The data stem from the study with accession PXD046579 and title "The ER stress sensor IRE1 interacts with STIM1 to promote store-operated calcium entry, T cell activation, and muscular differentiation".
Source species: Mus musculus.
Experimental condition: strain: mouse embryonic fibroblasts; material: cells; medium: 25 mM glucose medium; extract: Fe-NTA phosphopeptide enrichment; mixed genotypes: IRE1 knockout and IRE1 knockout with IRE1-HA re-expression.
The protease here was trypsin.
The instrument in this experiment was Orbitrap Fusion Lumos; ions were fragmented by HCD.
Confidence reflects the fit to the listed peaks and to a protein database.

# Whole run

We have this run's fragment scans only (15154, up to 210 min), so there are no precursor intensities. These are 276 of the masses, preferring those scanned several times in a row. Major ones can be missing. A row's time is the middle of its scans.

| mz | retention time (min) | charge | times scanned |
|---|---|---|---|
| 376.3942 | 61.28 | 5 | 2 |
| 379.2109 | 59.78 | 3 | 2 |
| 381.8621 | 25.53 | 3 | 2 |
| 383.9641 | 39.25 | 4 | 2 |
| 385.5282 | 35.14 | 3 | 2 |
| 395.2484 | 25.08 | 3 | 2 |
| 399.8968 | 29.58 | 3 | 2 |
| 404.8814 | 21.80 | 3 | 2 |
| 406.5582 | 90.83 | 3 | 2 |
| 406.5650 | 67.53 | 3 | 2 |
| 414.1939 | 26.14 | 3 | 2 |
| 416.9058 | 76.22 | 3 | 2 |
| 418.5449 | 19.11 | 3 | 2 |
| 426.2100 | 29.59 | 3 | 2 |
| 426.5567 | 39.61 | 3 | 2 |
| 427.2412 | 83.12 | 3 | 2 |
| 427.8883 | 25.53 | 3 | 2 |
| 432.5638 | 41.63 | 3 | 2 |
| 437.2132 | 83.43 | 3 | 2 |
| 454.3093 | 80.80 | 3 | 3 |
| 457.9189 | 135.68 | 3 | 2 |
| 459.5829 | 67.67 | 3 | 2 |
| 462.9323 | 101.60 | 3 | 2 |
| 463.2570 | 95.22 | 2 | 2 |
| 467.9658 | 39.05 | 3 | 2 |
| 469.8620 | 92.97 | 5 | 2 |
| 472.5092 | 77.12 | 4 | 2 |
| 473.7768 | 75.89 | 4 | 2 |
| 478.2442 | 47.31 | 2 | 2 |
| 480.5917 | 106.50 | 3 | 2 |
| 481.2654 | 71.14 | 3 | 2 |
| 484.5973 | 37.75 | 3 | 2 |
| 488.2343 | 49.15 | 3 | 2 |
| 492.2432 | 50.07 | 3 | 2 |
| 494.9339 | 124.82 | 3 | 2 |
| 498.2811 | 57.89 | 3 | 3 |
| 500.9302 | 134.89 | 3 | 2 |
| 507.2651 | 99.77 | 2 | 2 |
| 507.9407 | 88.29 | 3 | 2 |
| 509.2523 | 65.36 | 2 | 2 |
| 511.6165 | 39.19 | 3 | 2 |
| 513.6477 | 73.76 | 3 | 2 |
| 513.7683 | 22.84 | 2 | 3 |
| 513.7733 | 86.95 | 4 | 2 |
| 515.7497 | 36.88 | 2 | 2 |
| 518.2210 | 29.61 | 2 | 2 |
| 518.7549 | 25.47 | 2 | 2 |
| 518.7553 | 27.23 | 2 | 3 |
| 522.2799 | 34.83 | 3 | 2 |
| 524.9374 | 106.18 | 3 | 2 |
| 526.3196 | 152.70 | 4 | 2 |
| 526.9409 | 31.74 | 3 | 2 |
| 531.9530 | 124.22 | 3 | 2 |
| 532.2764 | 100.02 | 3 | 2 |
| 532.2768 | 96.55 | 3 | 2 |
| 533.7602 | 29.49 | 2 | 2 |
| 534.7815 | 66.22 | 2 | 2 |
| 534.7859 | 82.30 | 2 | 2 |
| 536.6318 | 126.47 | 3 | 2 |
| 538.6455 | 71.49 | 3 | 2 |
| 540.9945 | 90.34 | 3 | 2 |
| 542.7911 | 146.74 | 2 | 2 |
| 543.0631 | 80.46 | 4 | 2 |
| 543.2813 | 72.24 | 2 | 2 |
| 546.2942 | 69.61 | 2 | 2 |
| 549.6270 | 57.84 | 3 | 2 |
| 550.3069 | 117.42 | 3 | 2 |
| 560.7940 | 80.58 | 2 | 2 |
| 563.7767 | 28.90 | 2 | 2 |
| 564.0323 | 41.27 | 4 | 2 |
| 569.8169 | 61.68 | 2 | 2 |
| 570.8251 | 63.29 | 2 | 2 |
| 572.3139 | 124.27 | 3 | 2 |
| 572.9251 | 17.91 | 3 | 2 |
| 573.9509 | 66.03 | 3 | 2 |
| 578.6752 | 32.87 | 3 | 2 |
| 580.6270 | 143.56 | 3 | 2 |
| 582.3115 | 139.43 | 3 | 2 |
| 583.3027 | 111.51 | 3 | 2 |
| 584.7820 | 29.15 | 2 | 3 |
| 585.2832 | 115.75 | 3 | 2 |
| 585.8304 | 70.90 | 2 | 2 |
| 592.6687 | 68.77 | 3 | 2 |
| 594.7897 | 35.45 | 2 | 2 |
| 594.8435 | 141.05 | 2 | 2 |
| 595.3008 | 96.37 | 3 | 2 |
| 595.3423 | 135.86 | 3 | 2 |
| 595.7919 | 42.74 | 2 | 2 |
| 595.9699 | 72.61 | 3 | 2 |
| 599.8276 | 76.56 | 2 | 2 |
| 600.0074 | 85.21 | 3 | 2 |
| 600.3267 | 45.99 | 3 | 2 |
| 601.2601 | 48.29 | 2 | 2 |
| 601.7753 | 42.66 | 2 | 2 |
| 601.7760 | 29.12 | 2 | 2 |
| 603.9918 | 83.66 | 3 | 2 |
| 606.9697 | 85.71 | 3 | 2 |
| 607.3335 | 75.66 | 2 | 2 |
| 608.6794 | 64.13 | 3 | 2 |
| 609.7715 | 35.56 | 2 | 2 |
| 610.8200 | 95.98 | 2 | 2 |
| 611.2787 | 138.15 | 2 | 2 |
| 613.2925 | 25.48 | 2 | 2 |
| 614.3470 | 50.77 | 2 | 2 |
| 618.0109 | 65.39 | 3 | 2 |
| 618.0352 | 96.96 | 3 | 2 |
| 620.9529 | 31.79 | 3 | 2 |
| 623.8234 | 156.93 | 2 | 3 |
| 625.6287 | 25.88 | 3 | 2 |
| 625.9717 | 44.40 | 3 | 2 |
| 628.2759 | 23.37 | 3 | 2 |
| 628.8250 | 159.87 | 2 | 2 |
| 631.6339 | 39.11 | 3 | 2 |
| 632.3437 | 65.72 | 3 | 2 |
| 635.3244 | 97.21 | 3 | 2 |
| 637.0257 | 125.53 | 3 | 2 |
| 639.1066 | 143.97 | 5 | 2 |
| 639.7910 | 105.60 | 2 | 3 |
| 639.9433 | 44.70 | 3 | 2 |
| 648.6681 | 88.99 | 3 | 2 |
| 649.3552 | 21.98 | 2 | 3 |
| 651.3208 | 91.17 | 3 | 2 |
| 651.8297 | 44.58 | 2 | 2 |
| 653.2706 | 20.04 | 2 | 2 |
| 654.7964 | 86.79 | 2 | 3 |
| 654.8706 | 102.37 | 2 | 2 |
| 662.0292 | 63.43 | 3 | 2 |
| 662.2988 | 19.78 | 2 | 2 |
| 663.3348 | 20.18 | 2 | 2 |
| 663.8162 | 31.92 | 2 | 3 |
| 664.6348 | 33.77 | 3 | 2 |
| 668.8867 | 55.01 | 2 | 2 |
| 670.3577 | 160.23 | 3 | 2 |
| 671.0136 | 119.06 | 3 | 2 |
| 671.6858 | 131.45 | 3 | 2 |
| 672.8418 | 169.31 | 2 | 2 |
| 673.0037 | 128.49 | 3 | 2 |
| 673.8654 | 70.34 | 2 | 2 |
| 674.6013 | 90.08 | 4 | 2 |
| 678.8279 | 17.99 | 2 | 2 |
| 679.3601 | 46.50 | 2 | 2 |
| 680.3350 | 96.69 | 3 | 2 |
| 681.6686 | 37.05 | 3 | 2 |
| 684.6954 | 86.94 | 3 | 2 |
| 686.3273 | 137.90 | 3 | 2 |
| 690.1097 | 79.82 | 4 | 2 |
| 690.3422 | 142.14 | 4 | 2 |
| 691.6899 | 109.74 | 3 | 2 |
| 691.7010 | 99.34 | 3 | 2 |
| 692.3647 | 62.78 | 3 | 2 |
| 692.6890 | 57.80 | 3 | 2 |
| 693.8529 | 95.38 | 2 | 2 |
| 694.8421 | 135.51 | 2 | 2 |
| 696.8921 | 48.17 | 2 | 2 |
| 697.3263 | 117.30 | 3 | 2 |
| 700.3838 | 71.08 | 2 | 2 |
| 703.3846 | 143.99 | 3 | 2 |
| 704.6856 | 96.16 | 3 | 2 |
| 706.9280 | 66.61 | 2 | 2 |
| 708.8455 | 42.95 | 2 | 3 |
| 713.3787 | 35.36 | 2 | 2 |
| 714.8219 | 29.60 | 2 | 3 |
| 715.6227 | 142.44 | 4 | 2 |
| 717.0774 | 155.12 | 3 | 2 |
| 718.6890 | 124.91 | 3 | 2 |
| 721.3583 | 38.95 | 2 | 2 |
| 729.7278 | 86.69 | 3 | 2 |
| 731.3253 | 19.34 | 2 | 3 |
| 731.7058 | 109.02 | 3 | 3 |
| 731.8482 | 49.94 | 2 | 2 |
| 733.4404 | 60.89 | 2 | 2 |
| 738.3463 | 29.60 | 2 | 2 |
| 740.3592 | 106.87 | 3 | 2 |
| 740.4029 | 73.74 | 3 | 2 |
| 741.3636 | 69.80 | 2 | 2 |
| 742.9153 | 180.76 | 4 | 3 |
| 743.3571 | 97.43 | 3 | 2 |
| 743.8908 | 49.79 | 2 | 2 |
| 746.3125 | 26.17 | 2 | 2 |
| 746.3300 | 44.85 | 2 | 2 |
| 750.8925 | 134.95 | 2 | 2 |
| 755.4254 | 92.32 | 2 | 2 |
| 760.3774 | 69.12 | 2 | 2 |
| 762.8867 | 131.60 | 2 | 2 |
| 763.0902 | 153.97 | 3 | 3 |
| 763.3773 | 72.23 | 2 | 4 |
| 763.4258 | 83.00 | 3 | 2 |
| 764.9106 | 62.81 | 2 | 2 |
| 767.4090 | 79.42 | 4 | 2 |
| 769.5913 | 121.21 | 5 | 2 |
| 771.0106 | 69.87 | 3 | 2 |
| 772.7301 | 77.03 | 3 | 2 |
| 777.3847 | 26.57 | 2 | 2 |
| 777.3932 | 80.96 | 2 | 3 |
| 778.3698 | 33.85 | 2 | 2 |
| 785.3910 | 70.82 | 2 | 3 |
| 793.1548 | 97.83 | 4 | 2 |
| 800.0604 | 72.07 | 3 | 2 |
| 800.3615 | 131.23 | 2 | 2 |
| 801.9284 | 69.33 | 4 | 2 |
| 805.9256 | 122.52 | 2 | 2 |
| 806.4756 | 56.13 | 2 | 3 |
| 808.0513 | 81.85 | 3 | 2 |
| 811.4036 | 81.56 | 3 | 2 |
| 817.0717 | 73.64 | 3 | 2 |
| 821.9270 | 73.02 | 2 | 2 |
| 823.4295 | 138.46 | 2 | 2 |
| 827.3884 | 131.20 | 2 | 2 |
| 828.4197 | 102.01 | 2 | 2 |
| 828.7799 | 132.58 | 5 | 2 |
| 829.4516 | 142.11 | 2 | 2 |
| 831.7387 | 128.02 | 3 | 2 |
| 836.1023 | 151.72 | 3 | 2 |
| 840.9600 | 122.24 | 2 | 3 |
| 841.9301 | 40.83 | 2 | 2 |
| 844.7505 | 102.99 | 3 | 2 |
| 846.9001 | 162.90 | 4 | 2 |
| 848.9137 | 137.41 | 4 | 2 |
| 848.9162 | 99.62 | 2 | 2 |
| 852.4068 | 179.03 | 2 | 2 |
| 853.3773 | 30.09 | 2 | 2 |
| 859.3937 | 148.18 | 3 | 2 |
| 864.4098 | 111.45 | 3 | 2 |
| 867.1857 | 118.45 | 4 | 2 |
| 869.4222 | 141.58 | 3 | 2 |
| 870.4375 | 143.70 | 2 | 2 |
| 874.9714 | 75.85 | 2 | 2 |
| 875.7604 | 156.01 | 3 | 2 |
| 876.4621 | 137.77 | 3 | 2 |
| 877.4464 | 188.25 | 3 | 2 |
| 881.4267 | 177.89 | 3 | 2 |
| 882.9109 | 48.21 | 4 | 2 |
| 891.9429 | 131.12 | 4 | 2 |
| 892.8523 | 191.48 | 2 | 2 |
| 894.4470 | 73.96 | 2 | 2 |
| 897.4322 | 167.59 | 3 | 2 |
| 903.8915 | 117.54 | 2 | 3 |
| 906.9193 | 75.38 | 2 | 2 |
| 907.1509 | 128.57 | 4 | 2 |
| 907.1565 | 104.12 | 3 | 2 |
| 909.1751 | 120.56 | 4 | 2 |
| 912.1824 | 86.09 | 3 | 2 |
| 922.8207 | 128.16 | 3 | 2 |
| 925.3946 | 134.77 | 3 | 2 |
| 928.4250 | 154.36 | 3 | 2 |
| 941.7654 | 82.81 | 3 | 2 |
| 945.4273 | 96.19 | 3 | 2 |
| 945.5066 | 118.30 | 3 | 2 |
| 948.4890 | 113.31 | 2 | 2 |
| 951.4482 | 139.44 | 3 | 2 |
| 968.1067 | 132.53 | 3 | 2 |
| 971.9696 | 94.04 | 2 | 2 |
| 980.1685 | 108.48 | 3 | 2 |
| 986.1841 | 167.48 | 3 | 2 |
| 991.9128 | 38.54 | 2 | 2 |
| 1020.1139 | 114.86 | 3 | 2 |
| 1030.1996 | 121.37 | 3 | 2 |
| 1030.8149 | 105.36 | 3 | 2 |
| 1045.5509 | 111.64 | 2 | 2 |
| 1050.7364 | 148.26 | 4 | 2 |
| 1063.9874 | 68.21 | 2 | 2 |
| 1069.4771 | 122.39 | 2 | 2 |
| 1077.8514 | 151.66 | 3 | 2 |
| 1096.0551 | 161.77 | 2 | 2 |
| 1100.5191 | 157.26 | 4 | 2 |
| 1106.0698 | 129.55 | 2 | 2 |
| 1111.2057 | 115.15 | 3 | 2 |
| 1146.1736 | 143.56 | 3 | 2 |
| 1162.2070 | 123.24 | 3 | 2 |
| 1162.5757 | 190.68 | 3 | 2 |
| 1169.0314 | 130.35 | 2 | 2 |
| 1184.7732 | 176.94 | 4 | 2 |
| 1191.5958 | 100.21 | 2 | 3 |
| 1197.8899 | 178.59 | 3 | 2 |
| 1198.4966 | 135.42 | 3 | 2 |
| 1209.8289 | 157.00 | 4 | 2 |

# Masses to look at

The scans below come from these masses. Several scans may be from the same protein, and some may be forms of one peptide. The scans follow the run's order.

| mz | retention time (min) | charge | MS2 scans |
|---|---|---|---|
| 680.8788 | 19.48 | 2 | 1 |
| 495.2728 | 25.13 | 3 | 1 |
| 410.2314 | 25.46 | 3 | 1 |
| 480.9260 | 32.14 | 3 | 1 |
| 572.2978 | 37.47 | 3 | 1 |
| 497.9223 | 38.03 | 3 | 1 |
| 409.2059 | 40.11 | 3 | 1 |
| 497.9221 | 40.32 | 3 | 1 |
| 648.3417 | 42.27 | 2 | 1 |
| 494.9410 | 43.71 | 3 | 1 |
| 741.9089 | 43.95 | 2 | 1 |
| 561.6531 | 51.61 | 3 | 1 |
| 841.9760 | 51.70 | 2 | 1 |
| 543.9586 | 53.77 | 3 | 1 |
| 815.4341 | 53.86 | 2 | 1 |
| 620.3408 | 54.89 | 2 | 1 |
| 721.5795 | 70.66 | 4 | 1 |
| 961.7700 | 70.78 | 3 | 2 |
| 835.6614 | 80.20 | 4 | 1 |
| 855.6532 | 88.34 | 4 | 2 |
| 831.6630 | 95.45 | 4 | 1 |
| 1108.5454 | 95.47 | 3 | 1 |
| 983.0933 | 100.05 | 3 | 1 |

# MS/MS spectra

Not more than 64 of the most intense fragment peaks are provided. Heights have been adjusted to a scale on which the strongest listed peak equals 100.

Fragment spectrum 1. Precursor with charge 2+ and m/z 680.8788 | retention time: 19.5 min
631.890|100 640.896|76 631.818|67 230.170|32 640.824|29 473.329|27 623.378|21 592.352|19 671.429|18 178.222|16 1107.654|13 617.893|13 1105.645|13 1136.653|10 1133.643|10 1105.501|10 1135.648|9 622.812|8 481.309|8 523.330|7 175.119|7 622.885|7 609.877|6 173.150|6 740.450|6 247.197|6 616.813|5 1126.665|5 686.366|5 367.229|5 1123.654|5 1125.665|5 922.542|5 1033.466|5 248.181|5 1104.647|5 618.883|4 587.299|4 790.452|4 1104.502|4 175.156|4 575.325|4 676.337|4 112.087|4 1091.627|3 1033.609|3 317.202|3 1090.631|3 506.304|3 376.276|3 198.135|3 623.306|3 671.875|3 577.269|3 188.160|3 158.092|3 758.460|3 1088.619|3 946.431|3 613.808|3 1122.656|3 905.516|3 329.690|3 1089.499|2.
Fragment assignments: {"y1 +K(tmt)": 376.276, "y2 +P": 473.329, "y4 +PT": 671.429, "b1 +(tmt)-H": 367.229, "b2 +R": 523.330, "y5-98": 740.450, "b2-17": 506.304, "b3-98": 592.352, "b5-98": 790.452, "prec-98(2+)": 631.890, "prec-18(2+)": 671.875, "imm. R-17": 112.087, "tag ion": 230.170}
Assignment: (tmt)-HRS(ph)PTPK(tmt) (99%)
From: Serine/arginine repetitive matrix protein 2 (Srrm2, Q8BTI8)

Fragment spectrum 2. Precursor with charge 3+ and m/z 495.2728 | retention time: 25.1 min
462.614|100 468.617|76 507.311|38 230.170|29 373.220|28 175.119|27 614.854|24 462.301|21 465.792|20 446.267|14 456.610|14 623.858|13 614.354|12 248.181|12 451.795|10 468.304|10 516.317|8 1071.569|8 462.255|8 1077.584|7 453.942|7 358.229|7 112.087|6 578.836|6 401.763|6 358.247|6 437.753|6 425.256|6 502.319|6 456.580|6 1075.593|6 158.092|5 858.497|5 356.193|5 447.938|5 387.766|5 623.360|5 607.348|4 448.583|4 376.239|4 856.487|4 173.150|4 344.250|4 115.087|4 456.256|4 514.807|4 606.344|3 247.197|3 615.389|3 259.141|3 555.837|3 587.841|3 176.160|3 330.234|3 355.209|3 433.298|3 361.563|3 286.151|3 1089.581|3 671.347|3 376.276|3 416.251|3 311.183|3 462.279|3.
Fragment assignments: {"y1 +R": 175.119, "y3 +PT": 373.220, "b1 +(tmt)-Q": 358.229, "b2(2+) +K(tmt)": 358.247, "b3(2+) +S": 401.763, "b4(2+) +Q": 465.792, "y1-17": 158.092, "y2-17": 259.141, "y3-18": 355.209, "y3-17": 356.193, "y4-98": 456.256, "y6-98": 671.347, "y7-98(2+)": 514.807, "b5-98(2+)": 507.311, "b6-98(2+)": 555.837, "a1": 330.234, "prec-98(3+)": 462.614, "imm. R-17": 112.087, "tag ion": 230.170}
Assignment: (tmt)-QK(tmt)SQT(ph)PTR (99%)
From: Serine/arginine repetitive matrix protein 2 (Srrm2, Q8BTI8)

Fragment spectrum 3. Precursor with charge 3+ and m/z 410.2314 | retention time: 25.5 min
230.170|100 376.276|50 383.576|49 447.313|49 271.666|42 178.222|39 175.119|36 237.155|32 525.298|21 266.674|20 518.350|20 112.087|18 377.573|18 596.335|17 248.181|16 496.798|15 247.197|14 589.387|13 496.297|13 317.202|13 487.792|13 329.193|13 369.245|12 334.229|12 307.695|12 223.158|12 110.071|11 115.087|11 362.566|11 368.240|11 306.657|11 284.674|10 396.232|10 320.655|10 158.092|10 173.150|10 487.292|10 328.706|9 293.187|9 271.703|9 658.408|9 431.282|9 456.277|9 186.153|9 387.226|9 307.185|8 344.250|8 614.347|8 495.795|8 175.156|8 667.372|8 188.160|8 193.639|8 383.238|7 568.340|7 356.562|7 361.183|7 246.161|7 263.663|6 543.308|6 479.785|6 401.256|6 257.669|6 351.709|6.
Fragment assignments: {"y1 +K(tmt)": 376.276, "y2 +A": 447.313, "y3 +A": 518.350, "y4 +A": 589.387, "b1 +(tmt)-S": 317.202, "b2(2+) +R": 237.155, "b3(2+) +S(ph)": 320.655, "y5-98": 658.408, "b2-17": 456.277, "b3-98(2+)": 271.666, "b4-98(2+)": 307.185, "prec-98(3+)": 377.573, "imm. R-17": 112.087, "tag ion": 230.170}
Assignment: (tmt)-SRS(ph)AAAK(tmt) (99%)
From: Serine/arginine repetitive matrix protein 2 (Srrm2, Q8BTI8)

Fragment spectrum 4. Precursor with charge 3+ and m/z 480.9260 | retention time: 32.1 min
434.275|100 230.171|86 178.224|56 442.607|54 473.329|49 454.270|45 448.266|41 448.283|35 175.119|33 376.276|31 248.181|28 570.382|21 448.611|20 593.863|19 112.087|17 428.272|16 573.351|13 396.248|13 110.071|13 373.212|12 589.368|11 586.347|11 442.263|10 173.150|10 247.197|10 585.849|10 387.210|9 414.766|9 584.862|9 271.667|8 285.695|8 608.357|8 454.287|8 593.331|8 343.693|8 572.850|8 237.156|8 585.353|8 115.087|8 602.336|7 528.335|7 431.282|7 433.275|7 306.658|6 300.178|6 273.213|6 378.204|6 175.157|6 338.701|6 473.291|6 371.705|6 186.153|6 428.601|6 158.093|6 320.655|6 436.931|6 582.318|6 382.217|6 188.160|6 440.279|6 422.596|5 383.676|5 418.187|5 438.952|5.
Fragment assignments: {"y1 +K(tmt)": 376.276, "y2 +P": 473.329, "y3 +P": 570.382, "y3(2+)": 285.695, "b2(2+) +(tmt)-SR": 237.156, "b3(2+) +S(ph)": 320.655, "b3-98(2+)": 271.667, "b4-98(2+)": 300.178, "b5-98(2+)": 343.693, "b5-18(2+)": 383.676, "b6-98(2+)": 387.210, "prec-98(3+)": 448.266, "imm. R-17": 112.087, "tag ion": 230.171}
Assignment: (tmt)-SRS(ph)GSSPPK(tmt) (55%) / (tmt)-S(ph)RSGSSPPK(tmt) (40%)
From: Serine/arginine repetitive matrix protein 2 (Srrm2, Q8BTI8)

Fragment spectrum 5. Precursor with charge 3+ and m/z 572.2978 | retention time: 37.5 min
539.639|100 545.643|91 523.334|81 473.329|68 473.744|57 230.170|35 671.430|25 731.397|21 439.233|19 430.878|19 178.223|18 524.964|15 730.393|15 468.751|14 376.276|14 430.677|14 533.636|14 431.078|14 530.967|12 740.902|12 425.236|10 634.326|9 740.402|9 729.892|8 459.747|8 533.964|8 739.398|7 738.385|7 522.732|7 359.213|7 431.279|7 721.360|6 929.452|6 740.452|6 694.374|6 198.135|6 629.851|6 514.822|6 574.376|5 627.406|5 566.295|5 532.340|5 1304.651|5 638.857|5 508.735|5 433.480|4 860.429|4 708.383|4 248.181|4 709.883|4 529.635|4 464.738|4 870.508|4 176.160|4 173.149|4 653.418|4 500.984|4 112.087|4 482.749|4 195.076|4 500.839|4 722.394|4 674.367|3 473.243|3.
Fragment assignments: {"y1 +K(tmt)": 376.276, "y2 +P": 473.329, "y3 +T": 574.376, "y4 +P": 671.430, "b1 +(tmt)-E": 359.213, "b4 +TSS": 634.326, "b5 +S": 721.360, "b6(2+) +R": 439.233, "b7(2+) +S(ph)": 522.732, "y4-18": 653.418, "y5-98": 740.452, "y10-98(2+)": 629.851, "b6-17": 860.429, "b7-98(2+)": 473.744, "prec-98(3+)": 539.639, "prec-18(3+)": 566.295, "imm. R-17": 112.087, "tag ion": 230.170}
Assignment: (tmt)-ETSSSRS(ph)PTPK(tmt) (99%)
From: Serine/arginine repetitive matrix protein 2 (Srrm2, Q8BTI8)

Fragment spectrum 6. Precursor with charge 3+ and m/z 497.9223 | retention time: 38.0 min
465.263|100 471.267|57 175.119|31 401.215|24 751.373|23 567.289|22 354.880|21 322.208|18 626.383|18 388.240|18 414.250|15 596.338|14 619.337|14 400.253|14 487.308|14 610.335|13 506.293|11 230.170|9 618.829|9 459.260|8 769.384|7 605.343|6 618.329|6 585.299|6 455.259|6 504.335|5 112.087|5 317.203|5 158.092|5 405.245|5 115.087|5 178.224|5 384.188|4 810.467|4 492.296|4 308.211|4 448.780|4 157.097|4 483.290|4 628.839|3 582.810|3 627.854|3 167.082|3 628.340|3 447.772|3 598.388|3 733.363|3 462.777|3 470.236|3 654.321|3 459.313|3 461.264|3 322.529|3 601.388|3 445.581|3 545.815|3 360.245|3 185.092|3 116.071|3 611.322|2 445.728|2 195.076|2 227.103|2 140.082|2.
Fragment assignments: {"y1 +R": 175.119, "y3 +PE": 401.215, "b1 +(tmt)-S": 317.203, "b2 +A": 388.240, "b3 +V": 487.308, "b4(2+) +R": 322.208, "b6(2+) +PS": 414.250, "b7(2+) +P": 462.777, "y1-17": 158.092, "y3-17": 384.188, "y4-98": 470.236, "y5-98": 567.289, "y6-98": 654.321, "y7-98": 751.373, "b4-17": 626.383, "b6-17": 810.467, "b6-18(2+)": 405.245, "b9-98(2+)": 545.815, "b10-98(2+)": 610.335, "a2": 360.245, "a3": 459.313, "prec-98(3+)": 465.263, "internal-PS-28": 157.097, "internal-PS-18": 167.082, "internal-PS": 185.092, "internal-PE": 227.103, "imm. R-17": 112.087, "tag ion": 230.170}
Assignment: (tmt)-SAVRPSPS(ph)PER (80%) / (tmt)-SAVRPS(ph)PSPER (20%)
From: Serine/arginine repetitive matrix protein 2 (Srrm2, Q8BTI8)

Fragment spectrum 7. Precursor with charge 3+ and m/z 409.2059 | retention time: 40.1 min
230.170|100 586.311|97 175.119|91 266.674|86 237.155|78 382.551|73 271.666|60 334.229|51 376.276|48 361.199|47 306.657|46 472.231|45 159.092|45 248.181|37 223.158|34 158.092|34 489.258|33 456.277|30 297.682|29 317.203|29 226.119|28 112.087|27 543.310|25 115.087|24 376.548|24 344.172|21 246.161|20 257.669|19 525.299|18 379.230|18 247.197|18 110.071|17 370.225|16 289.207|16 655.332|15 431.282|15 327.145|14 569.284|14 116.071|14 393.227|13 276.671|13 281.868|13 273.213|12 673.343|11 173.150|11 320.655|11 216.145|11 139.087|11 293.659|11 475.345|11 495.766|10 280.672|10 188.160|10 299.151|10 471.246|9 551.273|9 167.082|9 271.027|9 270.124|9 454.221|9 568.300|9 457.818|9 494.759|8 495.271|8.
Fragment assignments: {"y1 +R": 175.119, "y2 +W": 361.199, "y3 +Q": 489.258, "y4 +P": 586.311, "y4(2+)": 293.659, "b1 +(tmt)-S": 317.203, "b2(2+) +R": 237.155, "b3(2+) +S(ph)": 320.655, "y1-17": 158.092, "y2-17": 344.172, "y3-18": 471.246, "y3-17": 472.231, "y4-18": 568.300, "y4-17": 569.284, "y5-98": 655.332, "b2-17": 456.277, "b3-98(2+)": 271.666, "a1": 289.207, "prec-98(3+)": 376.548, "internal-PQ": 226.119, "imm. R-17": 112.087, "imm. W": 159.092, "tag ion": 230.170}
Assignment: (tmt)-SRS(ph)PQWR (99%)
From: Serine/arginine repetitive matrix protein 2 (Srrm2, Q8BTI8)

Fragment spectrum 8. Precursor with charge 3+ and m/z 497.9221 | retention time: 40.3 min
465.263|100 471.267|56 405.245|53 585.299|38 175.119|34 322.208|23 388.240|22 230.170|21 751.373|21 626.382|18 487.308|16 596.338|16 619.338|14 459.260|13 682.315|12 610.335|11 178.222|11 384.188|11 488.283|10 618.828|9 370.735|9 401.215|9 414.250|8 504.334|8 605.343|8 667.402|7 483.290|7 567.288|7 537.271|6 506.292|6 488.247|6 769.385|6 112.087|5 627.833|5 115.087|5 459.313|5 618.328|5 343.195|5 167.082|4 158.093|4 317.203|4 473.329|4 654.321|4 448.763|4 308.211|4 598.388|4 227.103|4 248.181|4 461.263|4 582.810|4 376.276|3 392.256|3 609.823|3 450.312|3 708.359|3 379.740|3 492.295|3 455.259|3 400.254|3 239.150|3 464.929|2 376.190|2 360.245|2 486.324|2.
Fragment assignments: {"y1 +R": 175.119, "y3 +PE": 401.215, "y4 +S": 488.247, "y5 +P": 585.299, "b1 +(tmt)-S": 317.203, "b2 +A": 388.240, "b3 +V": 487.308, "b4(2+) +R": 322.208, "b5(2+) +P": 370.735, "y1-17": 158.093, "y3-17": 384.188, "y5-18": 567.288, "y6-98": 654.321, "y7-98": 751.373, "y7-98(2+)": 376.190, "b4-17": 626.382, "b6-98(2+)": 405.245, "b8-18(2+)": 537.271, "b10-98(2+)": 610.335, "a2": 360.245, "a3": 459.313, "prec-98(3+)": 465.263, "internal-PE": 227.103, "imm. R-17": 112.087, "tag ion": 230.170}
Assignment: (tmt)-SAVRPS(ph)PSPER (99%)
From: Serine/arginine repetitive matrix protein 2 (Srrm2, Q8BTI8)

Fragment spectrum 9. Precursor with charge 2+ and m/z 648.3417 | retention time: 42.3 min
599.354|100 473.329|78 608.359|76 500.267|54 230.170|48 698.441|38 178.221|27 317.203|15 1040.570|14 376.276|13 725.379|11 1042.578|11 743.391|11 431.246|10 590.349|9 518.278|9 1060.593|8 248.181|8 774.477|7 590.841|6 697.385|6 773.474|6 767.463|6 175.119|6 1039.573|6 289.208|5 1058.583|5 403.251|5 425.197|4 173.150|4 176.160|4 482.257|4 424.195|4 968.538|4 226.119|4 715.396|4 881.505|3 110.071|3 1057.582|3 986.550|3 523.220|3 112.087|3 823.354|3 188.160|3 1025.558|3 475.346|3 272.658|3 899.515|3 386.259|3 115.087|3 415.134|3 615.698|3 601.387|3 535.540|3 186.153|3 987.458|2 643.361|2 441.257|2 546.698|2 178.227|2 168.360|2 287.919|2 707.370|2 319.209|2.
Fragment assignments: {"y1 +K(tmt)": 376.276, "y2 +P": 473.329, "y3 +Q": 601.387, "y4 +P": 698.441, "b1 +(tmt)-S": 317.203, "b2 +N": 431.246, "b5 +S(ph)PQ": 823.354, "y5-98": 767.463, "y6-98": 881.505, "y6-98(2+)": 441.257, "b3-98": 500.267, "b5-98": 725.379, "a1": 289.208, "a2": 403.251, "prec-98(2+)": 599.354, "internal-PQ": 226.119, "tag ion": 230.170}
Assignment: (tmt)-SNS(ph)PQPK(tmt) (99%)
From: Serine/arginine repetitive matrix protein 2 (Srrm2, Q8BTI8)

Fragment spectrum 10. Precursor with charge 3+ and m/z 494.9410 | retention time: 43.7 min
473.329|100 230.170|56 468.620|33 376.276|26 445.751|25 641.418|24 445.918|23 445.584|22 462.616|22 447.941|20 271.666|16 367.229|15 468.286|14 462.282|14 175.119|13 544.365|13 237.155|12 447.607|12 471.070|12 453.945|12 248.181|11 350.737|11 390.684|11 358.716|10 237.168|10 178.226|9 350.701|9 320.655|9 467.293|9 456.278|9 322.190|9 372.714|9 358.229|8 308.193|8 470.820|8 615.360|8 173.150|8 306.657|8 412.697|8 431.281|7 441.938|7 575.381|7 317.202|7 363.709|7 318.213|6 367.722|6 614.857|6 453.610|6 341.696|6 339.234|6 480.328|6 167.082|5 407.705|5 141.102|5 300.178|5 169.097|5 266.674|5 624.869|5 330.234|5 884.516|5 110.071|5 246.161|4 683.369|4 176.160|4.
Fragment assignments: {"y1 +K(tmt)": 376.276, "y2 +P": 473.329, "y2(2+)": 237.168, "y3 +A": 544.365, "y4 +P": 641.418, "b1 +(tmt)-S": 317.202, "b2(2+) +R": 237.155, "b3(2+) +S(ph)": 320.655, "b2-17": 456.278, "b3-98(2+)": 271.666, "b4-98(2+)": 322.190, "b5-98(2+)": 372.714, "b5-18(2+)": 412.697, "prec-98(3+)": 462.282, "tag ion": 230.170, "prec-98(3+) 13C": 462.616}
Assignment: (tmt)-SRS(ph)TTPAPK(tmt) (95%)
From: Serine/arginine repetitive matrix protein 2 (Srrm2, Q8BTI8)

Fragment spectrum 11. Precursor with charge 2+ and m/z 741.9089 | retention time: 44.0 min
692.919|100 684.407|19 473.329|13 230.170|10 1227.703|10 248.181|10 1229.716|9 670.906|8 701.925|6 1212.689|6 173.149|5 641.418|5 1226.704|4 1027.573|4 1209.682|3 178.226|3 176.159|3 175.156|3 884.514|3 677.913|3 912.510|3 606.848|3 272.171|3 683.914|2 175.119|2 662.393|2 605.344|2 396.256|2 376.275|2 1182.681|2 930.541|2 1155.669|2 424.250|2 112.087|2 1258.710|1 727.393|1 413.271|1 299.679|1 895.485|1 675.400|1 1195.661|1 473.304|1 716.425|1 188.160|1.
Fragment assignments: {"y1 +K(tmt)": 376.275, "y2 +P": 473.329, "y4 +PA": 641.418, "b2 +(tmt)-SR": 473.304, "b7-98": 912.510, "prec-98(2+)": 692.919, "imm. R-17": 112.087, "tag ion": 230.170}
Assignment: (tmt)-SRSTT(ph)PAPK(tmt) (45%) / (tmt)-SRS(ph)TTPAPK(tmt) (20%) / (tmt)-SRST(ph)TPAPK(tmt) (15%) / (tmt)-S(ph)RSTTPAPK(tmt) (15%)
From: Serine/arginine repetitive matrix protein 2 (Srrm2, Q8BTI8)

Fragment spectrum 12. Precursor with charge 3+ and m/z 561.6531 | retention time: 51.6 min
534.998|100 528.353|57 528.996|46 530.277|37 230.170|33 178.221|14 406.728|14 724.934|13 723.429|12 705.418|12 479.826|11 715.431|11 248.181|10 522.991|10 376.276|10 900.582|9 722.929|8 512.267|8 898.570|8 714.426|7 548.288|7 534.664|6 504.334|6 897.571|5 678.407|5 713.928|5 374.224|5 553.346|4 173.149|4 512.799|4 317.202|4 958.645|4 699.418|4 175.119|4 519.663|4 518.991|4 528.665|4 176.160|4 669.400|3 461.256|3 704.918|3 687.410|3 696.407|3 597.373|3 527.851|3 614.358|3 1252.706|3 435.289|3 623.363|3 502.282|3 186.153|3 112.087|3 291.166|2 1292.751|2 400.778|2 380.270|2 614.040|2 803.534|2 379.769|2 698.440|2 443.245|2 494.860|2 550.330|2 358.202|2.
Fragment assignments: {"y1 +K(tmt)": 376.276, "y2 +Q": 504.334, "y4 +PK(tmt)": 958.645, "y4(2+)": 479.826, "y5(2+) +P": 528.353, "b1 +(tmt)-S": 317.202, "b2 +G": 374.224, "b3 +S": 461.256, "b3-18": 443.245, "b4-98": 530.277, "prec-98(3+)": 528.996, "tag ion": 230.170}
Assignment: (tmt)-SGSS(ph)PPK(tmt)QK(tmt) (98%)
From: Serine/arginine repetitive matrix protein 2 (Srrm2, Q8BTI8)

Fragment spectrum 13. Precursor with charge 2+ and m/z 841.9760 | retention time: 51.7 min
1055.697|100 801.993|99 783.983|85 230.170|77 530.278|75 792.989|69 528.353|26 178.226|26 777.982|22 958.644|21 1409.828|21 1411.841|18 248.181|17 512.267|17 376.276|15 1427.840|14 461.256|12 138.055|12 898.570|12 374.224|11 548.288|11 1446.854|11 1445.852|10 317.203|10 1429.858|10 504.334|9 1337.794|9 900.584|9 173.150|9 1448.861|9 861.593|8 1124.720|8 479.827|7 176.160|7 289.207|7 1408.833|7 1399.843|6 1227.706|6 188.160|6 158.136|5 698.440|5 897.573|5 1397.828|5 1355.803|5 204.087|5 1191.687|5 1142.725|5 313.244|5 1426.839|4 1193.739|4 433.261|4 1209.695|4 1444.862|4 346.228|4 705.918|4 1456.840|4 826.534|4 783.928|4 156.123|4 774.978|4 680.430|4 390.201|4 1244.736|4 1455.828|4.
The same neutral mass as scan 12, in a different charge state and at about the same time. The peaks in common include that scan's b1, b2, b3, y1, y2, y4, y4(2+) and y5(2+).
Fragment assignments: {"y1 +K(tmt)": 376.276, "y2 +Q": 504.334, "y3 +K(tmt)": 861.593, "y4 +P": 958.644, "y4(2+)": 479.827, "y5 +P": 1055.697, "y5(2+)": 528.353, "b1 +(tmt)-S": 317.203, "b2 +G": 374.224, "b3 +S": 461.256, "y6-98": 1124.720, "b4-98": 530.278, "b8-98": 1209.695, "a1": 289.207, "a2": 346.228, "a3": 433.261, "prec-98(2+)": 792.989, "internal-PPK(tmt)Q": 680.430, "tag ion": 230.170}
Assignment: (tmt)-SGSS(ph)PPK(tmt)QK(tmt) (98%)
From: Serine/arginine repetitive matrix protein 2 (Srrm2, Q8BTI8)

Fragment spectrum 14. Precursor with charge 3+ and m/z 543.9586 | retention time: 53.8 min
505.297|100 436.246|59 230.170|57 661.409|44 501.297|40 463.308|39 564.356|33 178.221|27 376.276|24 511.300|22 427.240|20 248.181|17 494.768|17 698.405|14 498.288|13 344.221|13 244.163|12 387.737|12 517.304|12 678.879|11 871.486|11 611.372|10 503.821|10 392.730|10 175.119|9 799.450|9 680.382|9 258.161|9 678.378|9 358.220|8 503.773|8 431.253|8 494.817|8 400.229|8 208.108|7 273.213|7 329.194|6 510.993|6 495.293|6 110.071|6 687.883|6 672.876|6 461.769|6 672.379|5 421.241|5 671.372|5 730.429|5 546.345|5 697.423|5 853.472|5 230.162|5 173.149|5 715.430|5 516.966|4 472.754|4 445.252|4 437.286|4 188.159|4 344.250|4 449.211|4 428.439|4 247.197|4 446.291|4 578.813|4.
Fragment assignments: {"y1 +K(tmt)": 376.276, "y2 +S": 463.308, "y3 +T": 564.356, "y4 +P": 661.409, "b2(2+) +(tmt)-RE": 258.161, "b4 +IS": 715.430, "b4(2+)": 358.220, "y3-18": 546.345, "y5-98": 730.429, "b2-17": 498.288, "b3-17": 611.372, "b4-18": 697.423, "b4-17": 698.405, "b5-18(2+)": 392.730, "b6-98": 871.486, "b6-98(2+)": 436.246, "b9-98(2+)": 578.813, "prec-98(3+)": 511.300, "tag ion": 230.170}
Assignment: (tmt)-REISSS(ph)PTSK(tmt) (55%) / (tmt)-REISS(ph)SPTSK(tmt) (45%)
From: Serine/arginine repetitive matrix protein 2 (Srrm2, Q8BTI8)

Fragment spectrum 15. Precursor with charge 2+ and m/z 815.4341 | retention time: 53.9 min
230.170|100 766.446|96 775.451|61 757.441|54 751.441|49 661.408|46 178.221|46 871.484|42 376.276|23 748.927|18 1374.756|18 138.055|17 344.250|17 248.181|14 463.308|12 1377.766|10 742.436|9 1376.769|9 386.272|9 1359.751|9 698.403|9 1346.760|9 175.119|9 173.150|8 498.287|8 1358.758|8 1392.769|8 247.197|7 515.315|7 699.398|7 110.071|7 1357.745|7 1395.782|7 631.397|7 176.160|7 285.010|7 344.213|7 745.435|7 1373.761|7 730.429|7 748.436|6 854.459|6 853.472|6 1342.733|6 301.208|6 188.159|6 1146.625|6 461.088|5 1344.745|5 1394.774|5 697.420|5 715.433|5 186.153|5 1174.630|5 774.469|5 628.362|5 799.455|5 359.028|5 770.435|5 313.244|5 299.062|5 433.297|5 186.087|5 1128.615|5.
Fragment assignments: {"y1 +K(tmt)": 376.276, "y2 +S": 463.308, "y4 +PT": 661.408, "b1 +(tmt)-R": 386.272, "b2 +E": 515.315, "b4 +IS": 715.433, "y5-98": 730.429, "y9-98": 1146.625, "b2-17": 498.287, "b4-18": 697.420, "b4-17": 698.403, "b6-98": 871.484, "prec-98(2+)": 766.446, "tag ion": 230.170}
Assignment: (tmt)-REISSS(ph)PTSK(tmt) (65%) / (tmt)-REISS(ph)SPTSK(tmt) (35%)
From: Serine/arginine repetitive matrix protein 2 (Srrm2, Q8BTI8)

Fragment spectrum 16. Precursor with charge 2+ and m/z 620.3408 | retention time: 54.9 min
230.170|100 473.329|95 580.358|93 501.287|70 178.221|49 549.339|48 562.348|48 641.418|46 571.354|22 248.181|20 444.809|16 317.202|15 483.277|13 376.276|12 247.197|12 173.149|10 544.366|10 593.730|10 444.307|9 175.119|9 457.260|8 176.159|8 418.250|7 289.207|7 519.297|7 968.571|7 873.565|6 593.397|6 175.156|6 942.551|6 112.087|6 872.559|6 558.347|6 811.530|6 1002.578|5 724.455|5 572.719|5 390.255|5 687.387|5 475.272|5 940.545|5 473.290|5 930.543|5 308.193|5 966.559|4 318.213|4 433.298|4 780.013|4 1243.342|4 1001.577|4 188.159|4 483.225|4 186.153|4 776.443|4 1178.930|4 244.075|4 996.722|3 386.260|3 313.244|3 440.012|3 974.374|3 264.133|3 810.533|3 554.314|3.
Relative to scan 10, this peptide measures about 243.13 Da lighter. The peaks in common include scan 10's b1, y1, y2, y3 and y4.
Fragment assignments: {"y1 +K(tmt)": 376.276, "y2 +P": 473.329, "y3 +A": 544.366, "y4 +P": 641.418, "b1 +(tmt)-S": 317.202, "b2 +T": 418.250, "y5-98": 724.455, "b3-98": 501.287, "a1": 289.207, "a2": 390.255, "prec-98(2+)": 571.354, "tag ion": 230.170}
Assignment: (tmt)-STT(ph)PAPK(tmt) (99%)
From: Serine/arginine repetitive matrix protein 2 (Srrm2, Q8BTI8)

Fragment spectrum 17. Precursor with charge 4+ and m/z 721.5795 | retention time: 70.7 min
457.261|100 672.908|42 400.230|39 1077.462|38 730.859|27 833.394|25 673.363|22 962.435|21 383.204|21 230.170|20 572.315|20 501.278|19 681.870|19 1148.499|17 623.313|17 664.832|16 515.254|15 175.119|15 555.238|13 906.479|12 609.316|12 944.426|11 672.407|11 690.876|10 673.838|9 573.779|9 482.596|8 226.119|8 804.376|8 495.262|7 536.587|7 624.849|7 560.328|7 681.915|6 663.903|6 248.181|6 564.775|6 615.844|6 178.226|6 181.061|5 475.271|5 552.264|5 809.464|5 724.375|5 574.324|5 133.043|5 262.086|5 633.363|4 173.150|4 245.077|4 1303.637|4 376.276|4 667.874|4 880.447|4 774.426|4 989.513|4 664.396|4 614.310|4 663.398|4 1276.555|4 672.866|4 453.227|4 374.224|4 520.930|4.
Fragment assignments: {"y1 +R": 175.119, "y3 +PQ": 400.230, "y4 +T": 501.278, "y5 +A": 572.315, "y6 +T": 673.363, "y7 +C(cam)": 833.394, "y8 +E": 962.435, "y9 +D": 1077.462, "y10 +A": 1148.499, "y11 +Q": 1276.555, "b2 +(tmt)-SG": 374.224, "b3 +T(ph)": 555.238, "b6(2+) +PPR": 453.227, "b9(2+) +PGS": 573.779, "b10(2+) +V": 623.313, "b11(2+) +T": 673.838, "b12(2+) +N": 730.859, "b13(2+) +M(ox)": 804.376, "y3-17": 383.204, "y8-18": 944.426, "b3-98": 457.261, "b9-18(2+)": 564.775, "b10-98(2+)": 574.324, "b10-18(2+)": 614.310, "b11-98(2+)": 624.849, "b11-18(2+)": 664.832, "b12-98(2+)": 681.870, "internal-PQ": 226.119, "internal-DE": 245.077, "internal-NM(ox)": 262.086, "imm. C(cam)": 133.043, "tag ion": 230.170}
Assignment: (tmt)-SGT(ph)PPRPGSVTNM(ox)QADEC(cam)TATPQR (95%)
From: Serine/arginine repetitive matrix protein 2 (Srrm2, Q8BTI8)

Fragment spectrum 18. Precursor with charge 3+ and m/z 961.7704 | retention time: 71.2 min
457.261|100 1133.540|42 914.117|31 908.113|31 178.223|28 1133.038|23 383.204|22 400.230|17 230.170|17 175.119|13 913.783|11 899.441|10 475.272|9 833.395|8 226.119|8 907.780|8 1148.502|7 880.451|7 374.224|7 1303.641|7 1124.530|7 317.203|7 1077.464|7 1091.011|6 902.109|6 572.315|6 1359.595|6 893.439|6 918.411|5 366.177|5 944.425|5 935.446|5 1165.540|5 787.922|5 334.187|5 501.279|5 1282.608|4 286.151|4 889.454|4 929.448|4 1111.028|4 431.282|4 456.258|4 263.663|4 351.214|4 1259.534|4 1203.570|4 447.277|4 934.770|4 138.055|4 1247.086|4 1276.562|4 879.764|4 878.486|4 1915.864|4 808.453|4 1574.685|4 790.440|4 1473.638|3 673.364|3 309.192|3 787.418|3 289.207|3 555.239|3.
Fragment assignments: {"y1 +R": 175.119, "y3 +PQ": 400.230, "y4 +T": 501.279, "y6 +TA": 673.364, "y7 +C(cam)": 833.395, "y9 +DE": 1077.464, "y10 +A": 1148.502, "y11 +Q": 1276.562, "b1 +(tmt)-S": 317.203, "b2 +G": 374.224, "b3 +T": 475.272, "y2-17": 286.151, "y3-17": 383.204, "y8-18": 944.425, "y11-17": 1259.534, "y12-64": 1359.595, "y13-64": 1473.638, "y14-64": 1574.685, "b3-18": 457.261, "b6-17": 808.453, "a1": 289.207, "a3": 447.277, "internal-PPR": 351.214, "tag ion": 230.170}
Assignment: (tmt)-SGTPPRPGS(ph)VTNM(ox)QADEC(cam)TATPQR (40%) / (tmt)-SGT(ph)PPRPGSVTNM(ox)QADEC(cam)TATPQR (30%) / (tmt)-SGTPPRPGSVT(ph)NM(ox)QADEC(cam)TATPQR (25%)
From: Serine/arginine repetitive matrix protein 2 (Srrm2, Q8BTI8)

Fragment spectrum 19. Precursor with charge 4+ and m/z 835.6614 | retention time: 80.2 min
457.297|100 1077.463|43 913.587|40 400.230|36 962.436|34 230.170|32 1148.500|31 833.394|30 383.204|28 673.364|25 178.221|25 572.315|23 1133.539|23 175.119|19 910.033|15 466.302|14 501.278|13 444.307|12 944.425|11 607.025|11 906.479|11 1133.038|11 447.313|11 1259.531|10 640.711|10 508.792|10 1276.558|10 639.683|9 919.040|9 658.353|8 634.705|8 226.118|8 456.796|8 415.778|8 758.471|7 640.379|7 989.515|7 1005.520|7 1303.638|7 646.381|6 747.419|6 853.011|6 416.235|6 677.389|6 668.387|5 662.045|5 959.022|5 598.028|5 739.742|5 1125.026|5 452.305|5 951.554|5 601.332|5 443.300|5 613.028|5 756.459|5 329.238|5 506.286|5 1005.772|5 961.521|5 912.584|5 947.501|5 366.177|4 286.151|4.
Relative to scan 17, the neutral mass is about 456.33 Da heavier. Shared peaks include scan 17's y4, y5, y6, y7, y8, y9, y10 and y11. Shifted by that mass, divided by the ion's charge: scan 17's b12(2+) to 959.022 (b14(2+) here).
Fragment assignments: {"y1 +R": 175.119, "y3 +PQ": 400.230, "y4 +T": 501.278, "y5 +A": 572.315, "y6 +T": 673.364, "y7 +C(cam)": 833.394, "y8 +E": 962.436, "y9 +D": 1077.463, "y10 +A": 1148.500, "y11 +Q": 1276.558, "b1 +(tmt)-V": 329.238, "b4(2+) +K(tmt)SG": 415.778, "b5(2+) +T(ph)": 506.286, "b14(2+)": 959.022, "b14(3+)": 639.683, "y2-17": 286.151, "y3-17": 383.204, "y8-18": 944.425, "y11-17": 1259.531, "b5-98": 913.587, "b5-98(2+)": 457.297, "b13-98(2+)": 853.011, "b14-98(2+)": 910.033, "internal-PQ": 226.118, "tag ion": 230.170}
Assignment: (tmt)-VK(tmt)SGT(ph)PPRPGSVTNM(ox)QADEC(cam)TATPQR (80%) / (tmt)-VK(tmt)SGTPPRPGS(ph)VTNM(ox)QADEC(cam)TATPQR (10%) / (tmt)-VK(tmt)S(ph)GTPPRPGSVTNM(ox)QADEC(cam)TATPQR (5%)
From: Serine/arginine repetitive matrix protein 2 (Srrm2, Q8BTI8)

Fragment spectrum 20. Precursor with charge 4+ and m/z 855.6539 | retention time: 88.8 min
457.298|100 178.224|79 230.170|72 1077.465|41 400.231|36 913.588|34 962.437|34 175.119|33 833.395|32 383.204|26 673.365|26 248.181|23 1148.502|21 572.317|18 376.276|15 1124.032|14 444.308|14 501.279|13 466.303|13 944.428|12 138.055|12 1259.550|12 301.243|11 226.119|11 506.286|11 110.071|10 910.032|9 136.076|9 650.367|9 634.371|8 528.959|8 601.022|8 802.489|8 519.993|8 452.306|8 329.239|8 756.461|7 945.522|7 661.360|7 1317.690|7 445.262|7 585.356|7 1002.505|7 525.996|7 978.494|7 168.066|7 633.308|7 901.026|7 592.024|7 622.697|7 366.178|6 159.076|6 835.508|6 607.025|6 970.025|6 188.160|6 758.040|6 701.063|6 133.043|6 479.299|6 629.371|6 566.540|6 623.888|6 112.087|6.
Fragment assignments: {"y1 +R": 175.119, "y3 +PQ": 400.231, "y4 +T": 501.279, "y5 +A": 572.317, "y6 +T": 673.365, "y7 +C(cam)": 833.395, "y8 +E": 962.437, "y9 +D": 1077.465, "y10 +A": 1148.502, "b1 +(tmt)-V": 329.239, "b5(2+)": 506.286, "b16(3+)": 758.040, "y3-17": 383.204, "y8-18": 944.428, "b5-98": 913.588, "b5-98(2+)": 457.298, "b12-98(2+)": 802.489, "a1": 301.243, "internal-PQ": 226.119, "imm. R-17": 112.087, "imm. C(cam)": 133.043, "tag ion": 230.170}
Assignment: (tmt)-VK(tmt)SGT(ph)PPRPGSVT(ph)NM(ox)QADEC(cam)TATPQR (50%) / (tmt)-VK(tmt)S(ph)GTPPRPGSVT(ph)NM(ox)QADEC(cam)TATPQR (20%) / (tmt)-VK(tmt)SGT(ph)PPRPGS(ph)VTNM(ox)QADEC(cam)TATPQR (10%)
From: Serine/arginine repetitive matrix protein 2 (Srrm2, Q8BTI8), if the peptide is right

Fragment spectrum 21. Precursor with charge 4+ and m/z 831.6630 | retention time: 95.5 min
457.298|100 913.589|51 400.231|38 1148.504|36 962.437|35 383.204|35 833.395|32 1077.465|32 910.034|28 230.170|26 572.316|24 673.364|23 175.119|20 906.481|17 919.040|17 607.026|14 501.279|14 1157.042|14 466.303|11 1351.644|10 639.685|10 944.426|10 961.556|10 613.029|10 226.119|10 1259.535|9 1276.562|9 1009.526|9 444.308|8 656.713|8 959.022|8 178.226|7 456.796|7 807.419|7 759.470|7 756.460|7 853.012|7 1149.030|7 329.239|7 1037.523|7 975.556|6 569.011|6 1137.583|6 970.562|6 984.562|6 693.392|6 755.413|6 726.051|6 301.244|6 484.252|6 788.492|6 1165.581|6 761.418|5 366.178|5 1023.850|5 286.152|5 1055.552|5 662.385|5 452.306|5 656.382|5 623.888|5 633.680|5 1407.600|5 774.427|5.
Against scan 17, the neutral mass is about 440.33 Da heavier. Shared peaks include scan 17's y4, y5, y6, y7, y8, y9, y10 and y11.
Fragment assignments: {"y1 +R": 175.119, "y3 +PQ": 400.231, "y4 +T": 501.279, "y5 +A": 572.316, "y6 +T": 673.364, "y7 +C(cam)": 833.395, "y8 +E": 962.437, "y9 +D": 1077.465, "y10 +A": 1148.504, "y11 +Q": 1276.562, "y12 +M": 1407.600, "y21(2+)": 1157.042, "b1 +(tmt)-V": 329.239, "b14(2+)": 959.022, "b14(3+)": 639.685, "b16(3+) +MQ": 726.051, "y2-17": 286.152, "y3-17": 383.204, "y4-17": 484.252, "y8-18": 944.426, "y11-17": 1259.535, "b5-98": 913.589, "b5-98(2+)": 457.298, "b13-98(2+)": 853.012, "b14-98(2+)": 910.034, "b15-98(2+)": 975.556, "a1": 301.244, "internal-PQ": 226.119, "tag ion": 230.170}
Assignment: (tmt)-VK(tmt)SGT(ph)PPRPGSVTNMQADEC(cam)TATPQR (75%) / (tmt)-VK(tmt)S(ph)GTPPRPGSVTNMQADEC(cam)TATPQR (20%)
From: Serine/arginine repetitive matrix protein 2 (Srrm2, Q8BTI8)

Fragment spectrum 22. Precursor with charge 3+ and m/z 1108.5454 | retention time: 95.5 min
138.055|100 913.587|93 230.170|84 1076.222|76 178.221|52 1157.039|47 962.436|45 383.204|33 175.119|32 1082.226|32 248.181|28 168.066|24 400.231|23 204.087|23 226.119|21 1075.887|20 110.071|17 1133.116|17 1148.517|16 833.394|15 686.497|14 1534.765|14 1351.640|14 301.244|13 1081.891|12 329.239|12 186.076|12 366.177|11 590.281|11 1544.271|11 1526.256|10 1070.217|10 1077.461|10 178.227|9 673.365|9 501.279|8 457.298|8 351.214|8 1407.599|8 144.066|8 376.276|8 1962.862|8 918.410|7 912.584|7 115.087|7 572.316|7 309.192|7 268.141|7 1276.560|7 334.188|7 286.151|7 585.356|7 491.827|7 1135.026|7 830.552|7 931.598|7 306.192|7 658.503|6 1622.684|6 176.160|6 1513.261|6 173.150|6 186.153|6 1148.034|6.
Against scan 17, this peptide measures about 440.33 Da heavier. Recurring here: scan 17's y3, y4, y5, y6, y7, y8, y9 and y11.
Fragment assignments: {"y1 +R": 175.119, "y3 +PQ": 400.231, "y4 +T": 501.279, "y5 +A": 572.316, "y6 +T": 673.365, "y7 +C(cam)": 833.394, "y8 +E": 962.436, "y9 +D": 1077.461, "y11 +QA": 1276.560, "y12 +M": 1407.599, "y14 +TN": 1622.684, "y18": 1962.862, "y21(2+) +PPR": 1157.039, "b1 +(tmt)-V": 329.239, "b2 +K(tmt)": 686.497, "b4 +SG": 830.552, "y2-17": 286.151, "y3-17": 383.204, "y21-18(2+)": 1148.034, "b5-98": 913.587, "b5-98(2+)": 457.298, "a1": 301.244, "a2": 658.503, "prec-98(3+)": 1075.887, "internal-PQ": 226.119, "internal-PPR": 351.214, "tag ion": 230.170}
Assignment: (tmt)-VK(tmt)SGT(ph)PPRPGSVTNMQADEC(cam)TATPQR (95%)
From: Serine/arginine repetitive matrix protein 2 (Srrm2, Q8BTI8)

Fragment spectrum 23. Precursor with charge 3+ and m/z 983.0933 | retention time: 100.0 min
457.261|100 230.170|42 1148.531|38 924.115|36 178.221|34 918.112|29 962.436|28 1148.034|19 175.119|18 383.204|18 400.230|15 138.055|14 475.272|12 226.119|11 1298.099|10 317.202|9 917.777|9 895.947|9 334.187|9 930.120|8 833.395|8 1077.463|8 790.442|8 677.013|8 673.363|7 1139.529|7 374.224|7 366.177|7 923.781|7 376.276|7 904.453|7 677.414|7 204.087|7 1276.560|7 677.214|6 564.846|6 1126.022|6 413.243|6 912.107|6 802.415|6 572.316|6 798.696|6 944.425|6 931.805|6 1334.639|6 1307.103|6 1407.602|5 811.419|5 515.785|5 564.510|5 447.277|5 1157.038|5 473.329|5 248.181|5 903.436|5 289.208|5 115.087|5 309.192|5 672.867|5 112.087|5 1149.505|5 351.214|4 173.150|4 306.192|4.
Fragment assignments: {"y1 +R": 175.119, "y3 +PQ": 400.230, "y5 +AT": 572.316, "y6 +T": 673.363, "y7 +C(cam)": 833.395, "y8 +E": 962.436, "y9 +D": 1077.463, "y11 +QA": 1276.560, "y12 +M": 1407.602, "b1 +(tmt)-S": 317.202, "b2 +G": 374.224, "y3-17": 383.204, "y8-18": 944.425, "y21-98(2+)": 1148.034, "b3-98": 457.261, "a1": 289.208, "internal-PPR": 351.214, "imm. R-17": 112.087, "tag ion": 230.170, "y21-98(2+) 13C": 1148.531}
Assignment: (tmt)-SGT(ph)PPRPGS(ph)VTNMQADEC(cam)TATPQR (45%) / (tmt)-SGTPPRPGS(ph)VT(ph)NMQADEC(cam)TATPQR (25%) / (tmt)-SGT(ph)PPRPGSVT(ph)NMQADEC(cam)TATPQR (25%)
From: Serine/arginine repetitive matrix protein 2 (Srrm2, Q8BTI8)

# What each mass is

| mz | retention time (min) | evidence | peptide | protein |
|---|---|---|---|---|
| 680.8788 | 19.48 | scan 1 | (tmt)-HRS(ph)PTPK(tmt) | Srrm2 |
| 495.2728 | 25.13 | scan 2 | (tmt)-QK(tmt)SQT(ph)PTR | Srrm2 |
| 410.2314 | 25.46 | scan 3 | (tmt)-SRS(ph)AAAK(tmt) | Srrm2 |
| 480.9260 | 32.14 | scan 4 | (tmt)-SRS(ph)GSSPPK(tmt) (site uncertain) | Srrm2 |
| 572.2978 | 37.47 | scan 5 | (tmt)-ETSSSRS(ph)PTPK(tmt) | Srrm2 |
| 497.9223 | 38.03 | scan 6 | (tmt)-SAVRPSPS(ph)PER (site uncertain) | Srrm2 |
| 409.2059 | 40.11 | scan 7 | (tmt)-SRS(ph)PQWR | Srrm2 |
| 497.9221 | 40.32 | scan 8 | (tmt)-SAVRPS(ph)PSPER | Srrm2 |
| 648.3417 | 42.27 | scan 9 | (tmt)-SNS(ph)PQPK(tmt) | Srrm2 |
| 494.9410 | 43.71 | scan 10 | (tmt)-SRS(ph)TTPAPK(tmt) | Srrm2 |
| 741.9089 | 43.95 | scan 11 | (tmt)-SRSTT(ph)PAPK(tmt) (site uncertain) | Srrm2 |
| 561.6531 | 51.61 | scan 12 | (tmt)-SGSS(ph)PPK(tmt)QK(tmt) | Srrm2 |
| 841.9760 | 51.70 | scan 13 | (tmt)-SGSS(ph)PPK(tmt)QK(tmt) | Srrm2 |
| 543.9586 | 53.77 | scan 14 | (tmt)-REISSS(ph)PTSK(tmt) (site uncertain) | Srrm2 |
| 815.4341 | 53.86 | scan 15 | (tmt)-REISSS(ph)PTSK(tmt) (site uncertain) | Srrm2 |
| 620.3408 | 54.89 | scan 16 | (tmt)-STT(ph)PAPK(tmt) | Srrm2 |
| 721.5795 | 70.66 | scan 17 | (tmt)-SGT(ph)PPRPGSVTNM(ox)QADEC(cam)TATPQR | Srrm2 |
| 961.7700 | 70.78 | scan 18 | (tmt)-SGTPPRPGS(ph)VTNM(ox)QADEC(cam)TATPQR (site uncertain) | Srrm2 |
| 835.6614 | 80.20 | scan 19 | (tmt)-VK(tmt)SGT(ph)PPRPGSVTNM(ox)QADEC(cam)TATPQR (site uncertain) | Srrm2 |
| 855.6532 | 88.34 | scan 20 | (tmt)-VK(tmt)SGT(ph)PPRPGSVT(ph)NM(ox)QADEC(cam)TATPQR (only a guess) | Srrm2, if the peptide is right |
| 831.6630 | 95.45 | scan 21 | (tmt)-VK(tmt)SGT(ph)PPRPGSVTNMQADEC(cam)TATPQR (site uncertain) | Srrm2 |
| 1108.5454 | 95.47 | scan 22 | (tmt)-VK(tmt)SGT(ph)PPRPGSVTNMQADEC(cam)TATPQR | Srrm2 |
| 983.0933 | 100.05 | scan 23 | (tmt)-SGT(ph)PPRPGS(ph)VTNMQADEC(cam)TATPQR (site uncertain) | Srrm2 |

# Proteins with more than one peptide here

- Scans 1, 2, 3, 4, 5, 6, 7, 8, 9, 10, 11, 12, 13, 14, 15, 16, 17, 18, 19, 21, 22 and 23: 14 peptides of Serine/arginine repetitive matrix protein 2 (Srrm2, Q8BTI8). These scans cover residues 176-186, 229-235, 248-256, 279-285, 344-354, 449-458, 505-511, 783-790, 792-802 and 812-844 of its 2703 residues. Scan 20 may belong here too.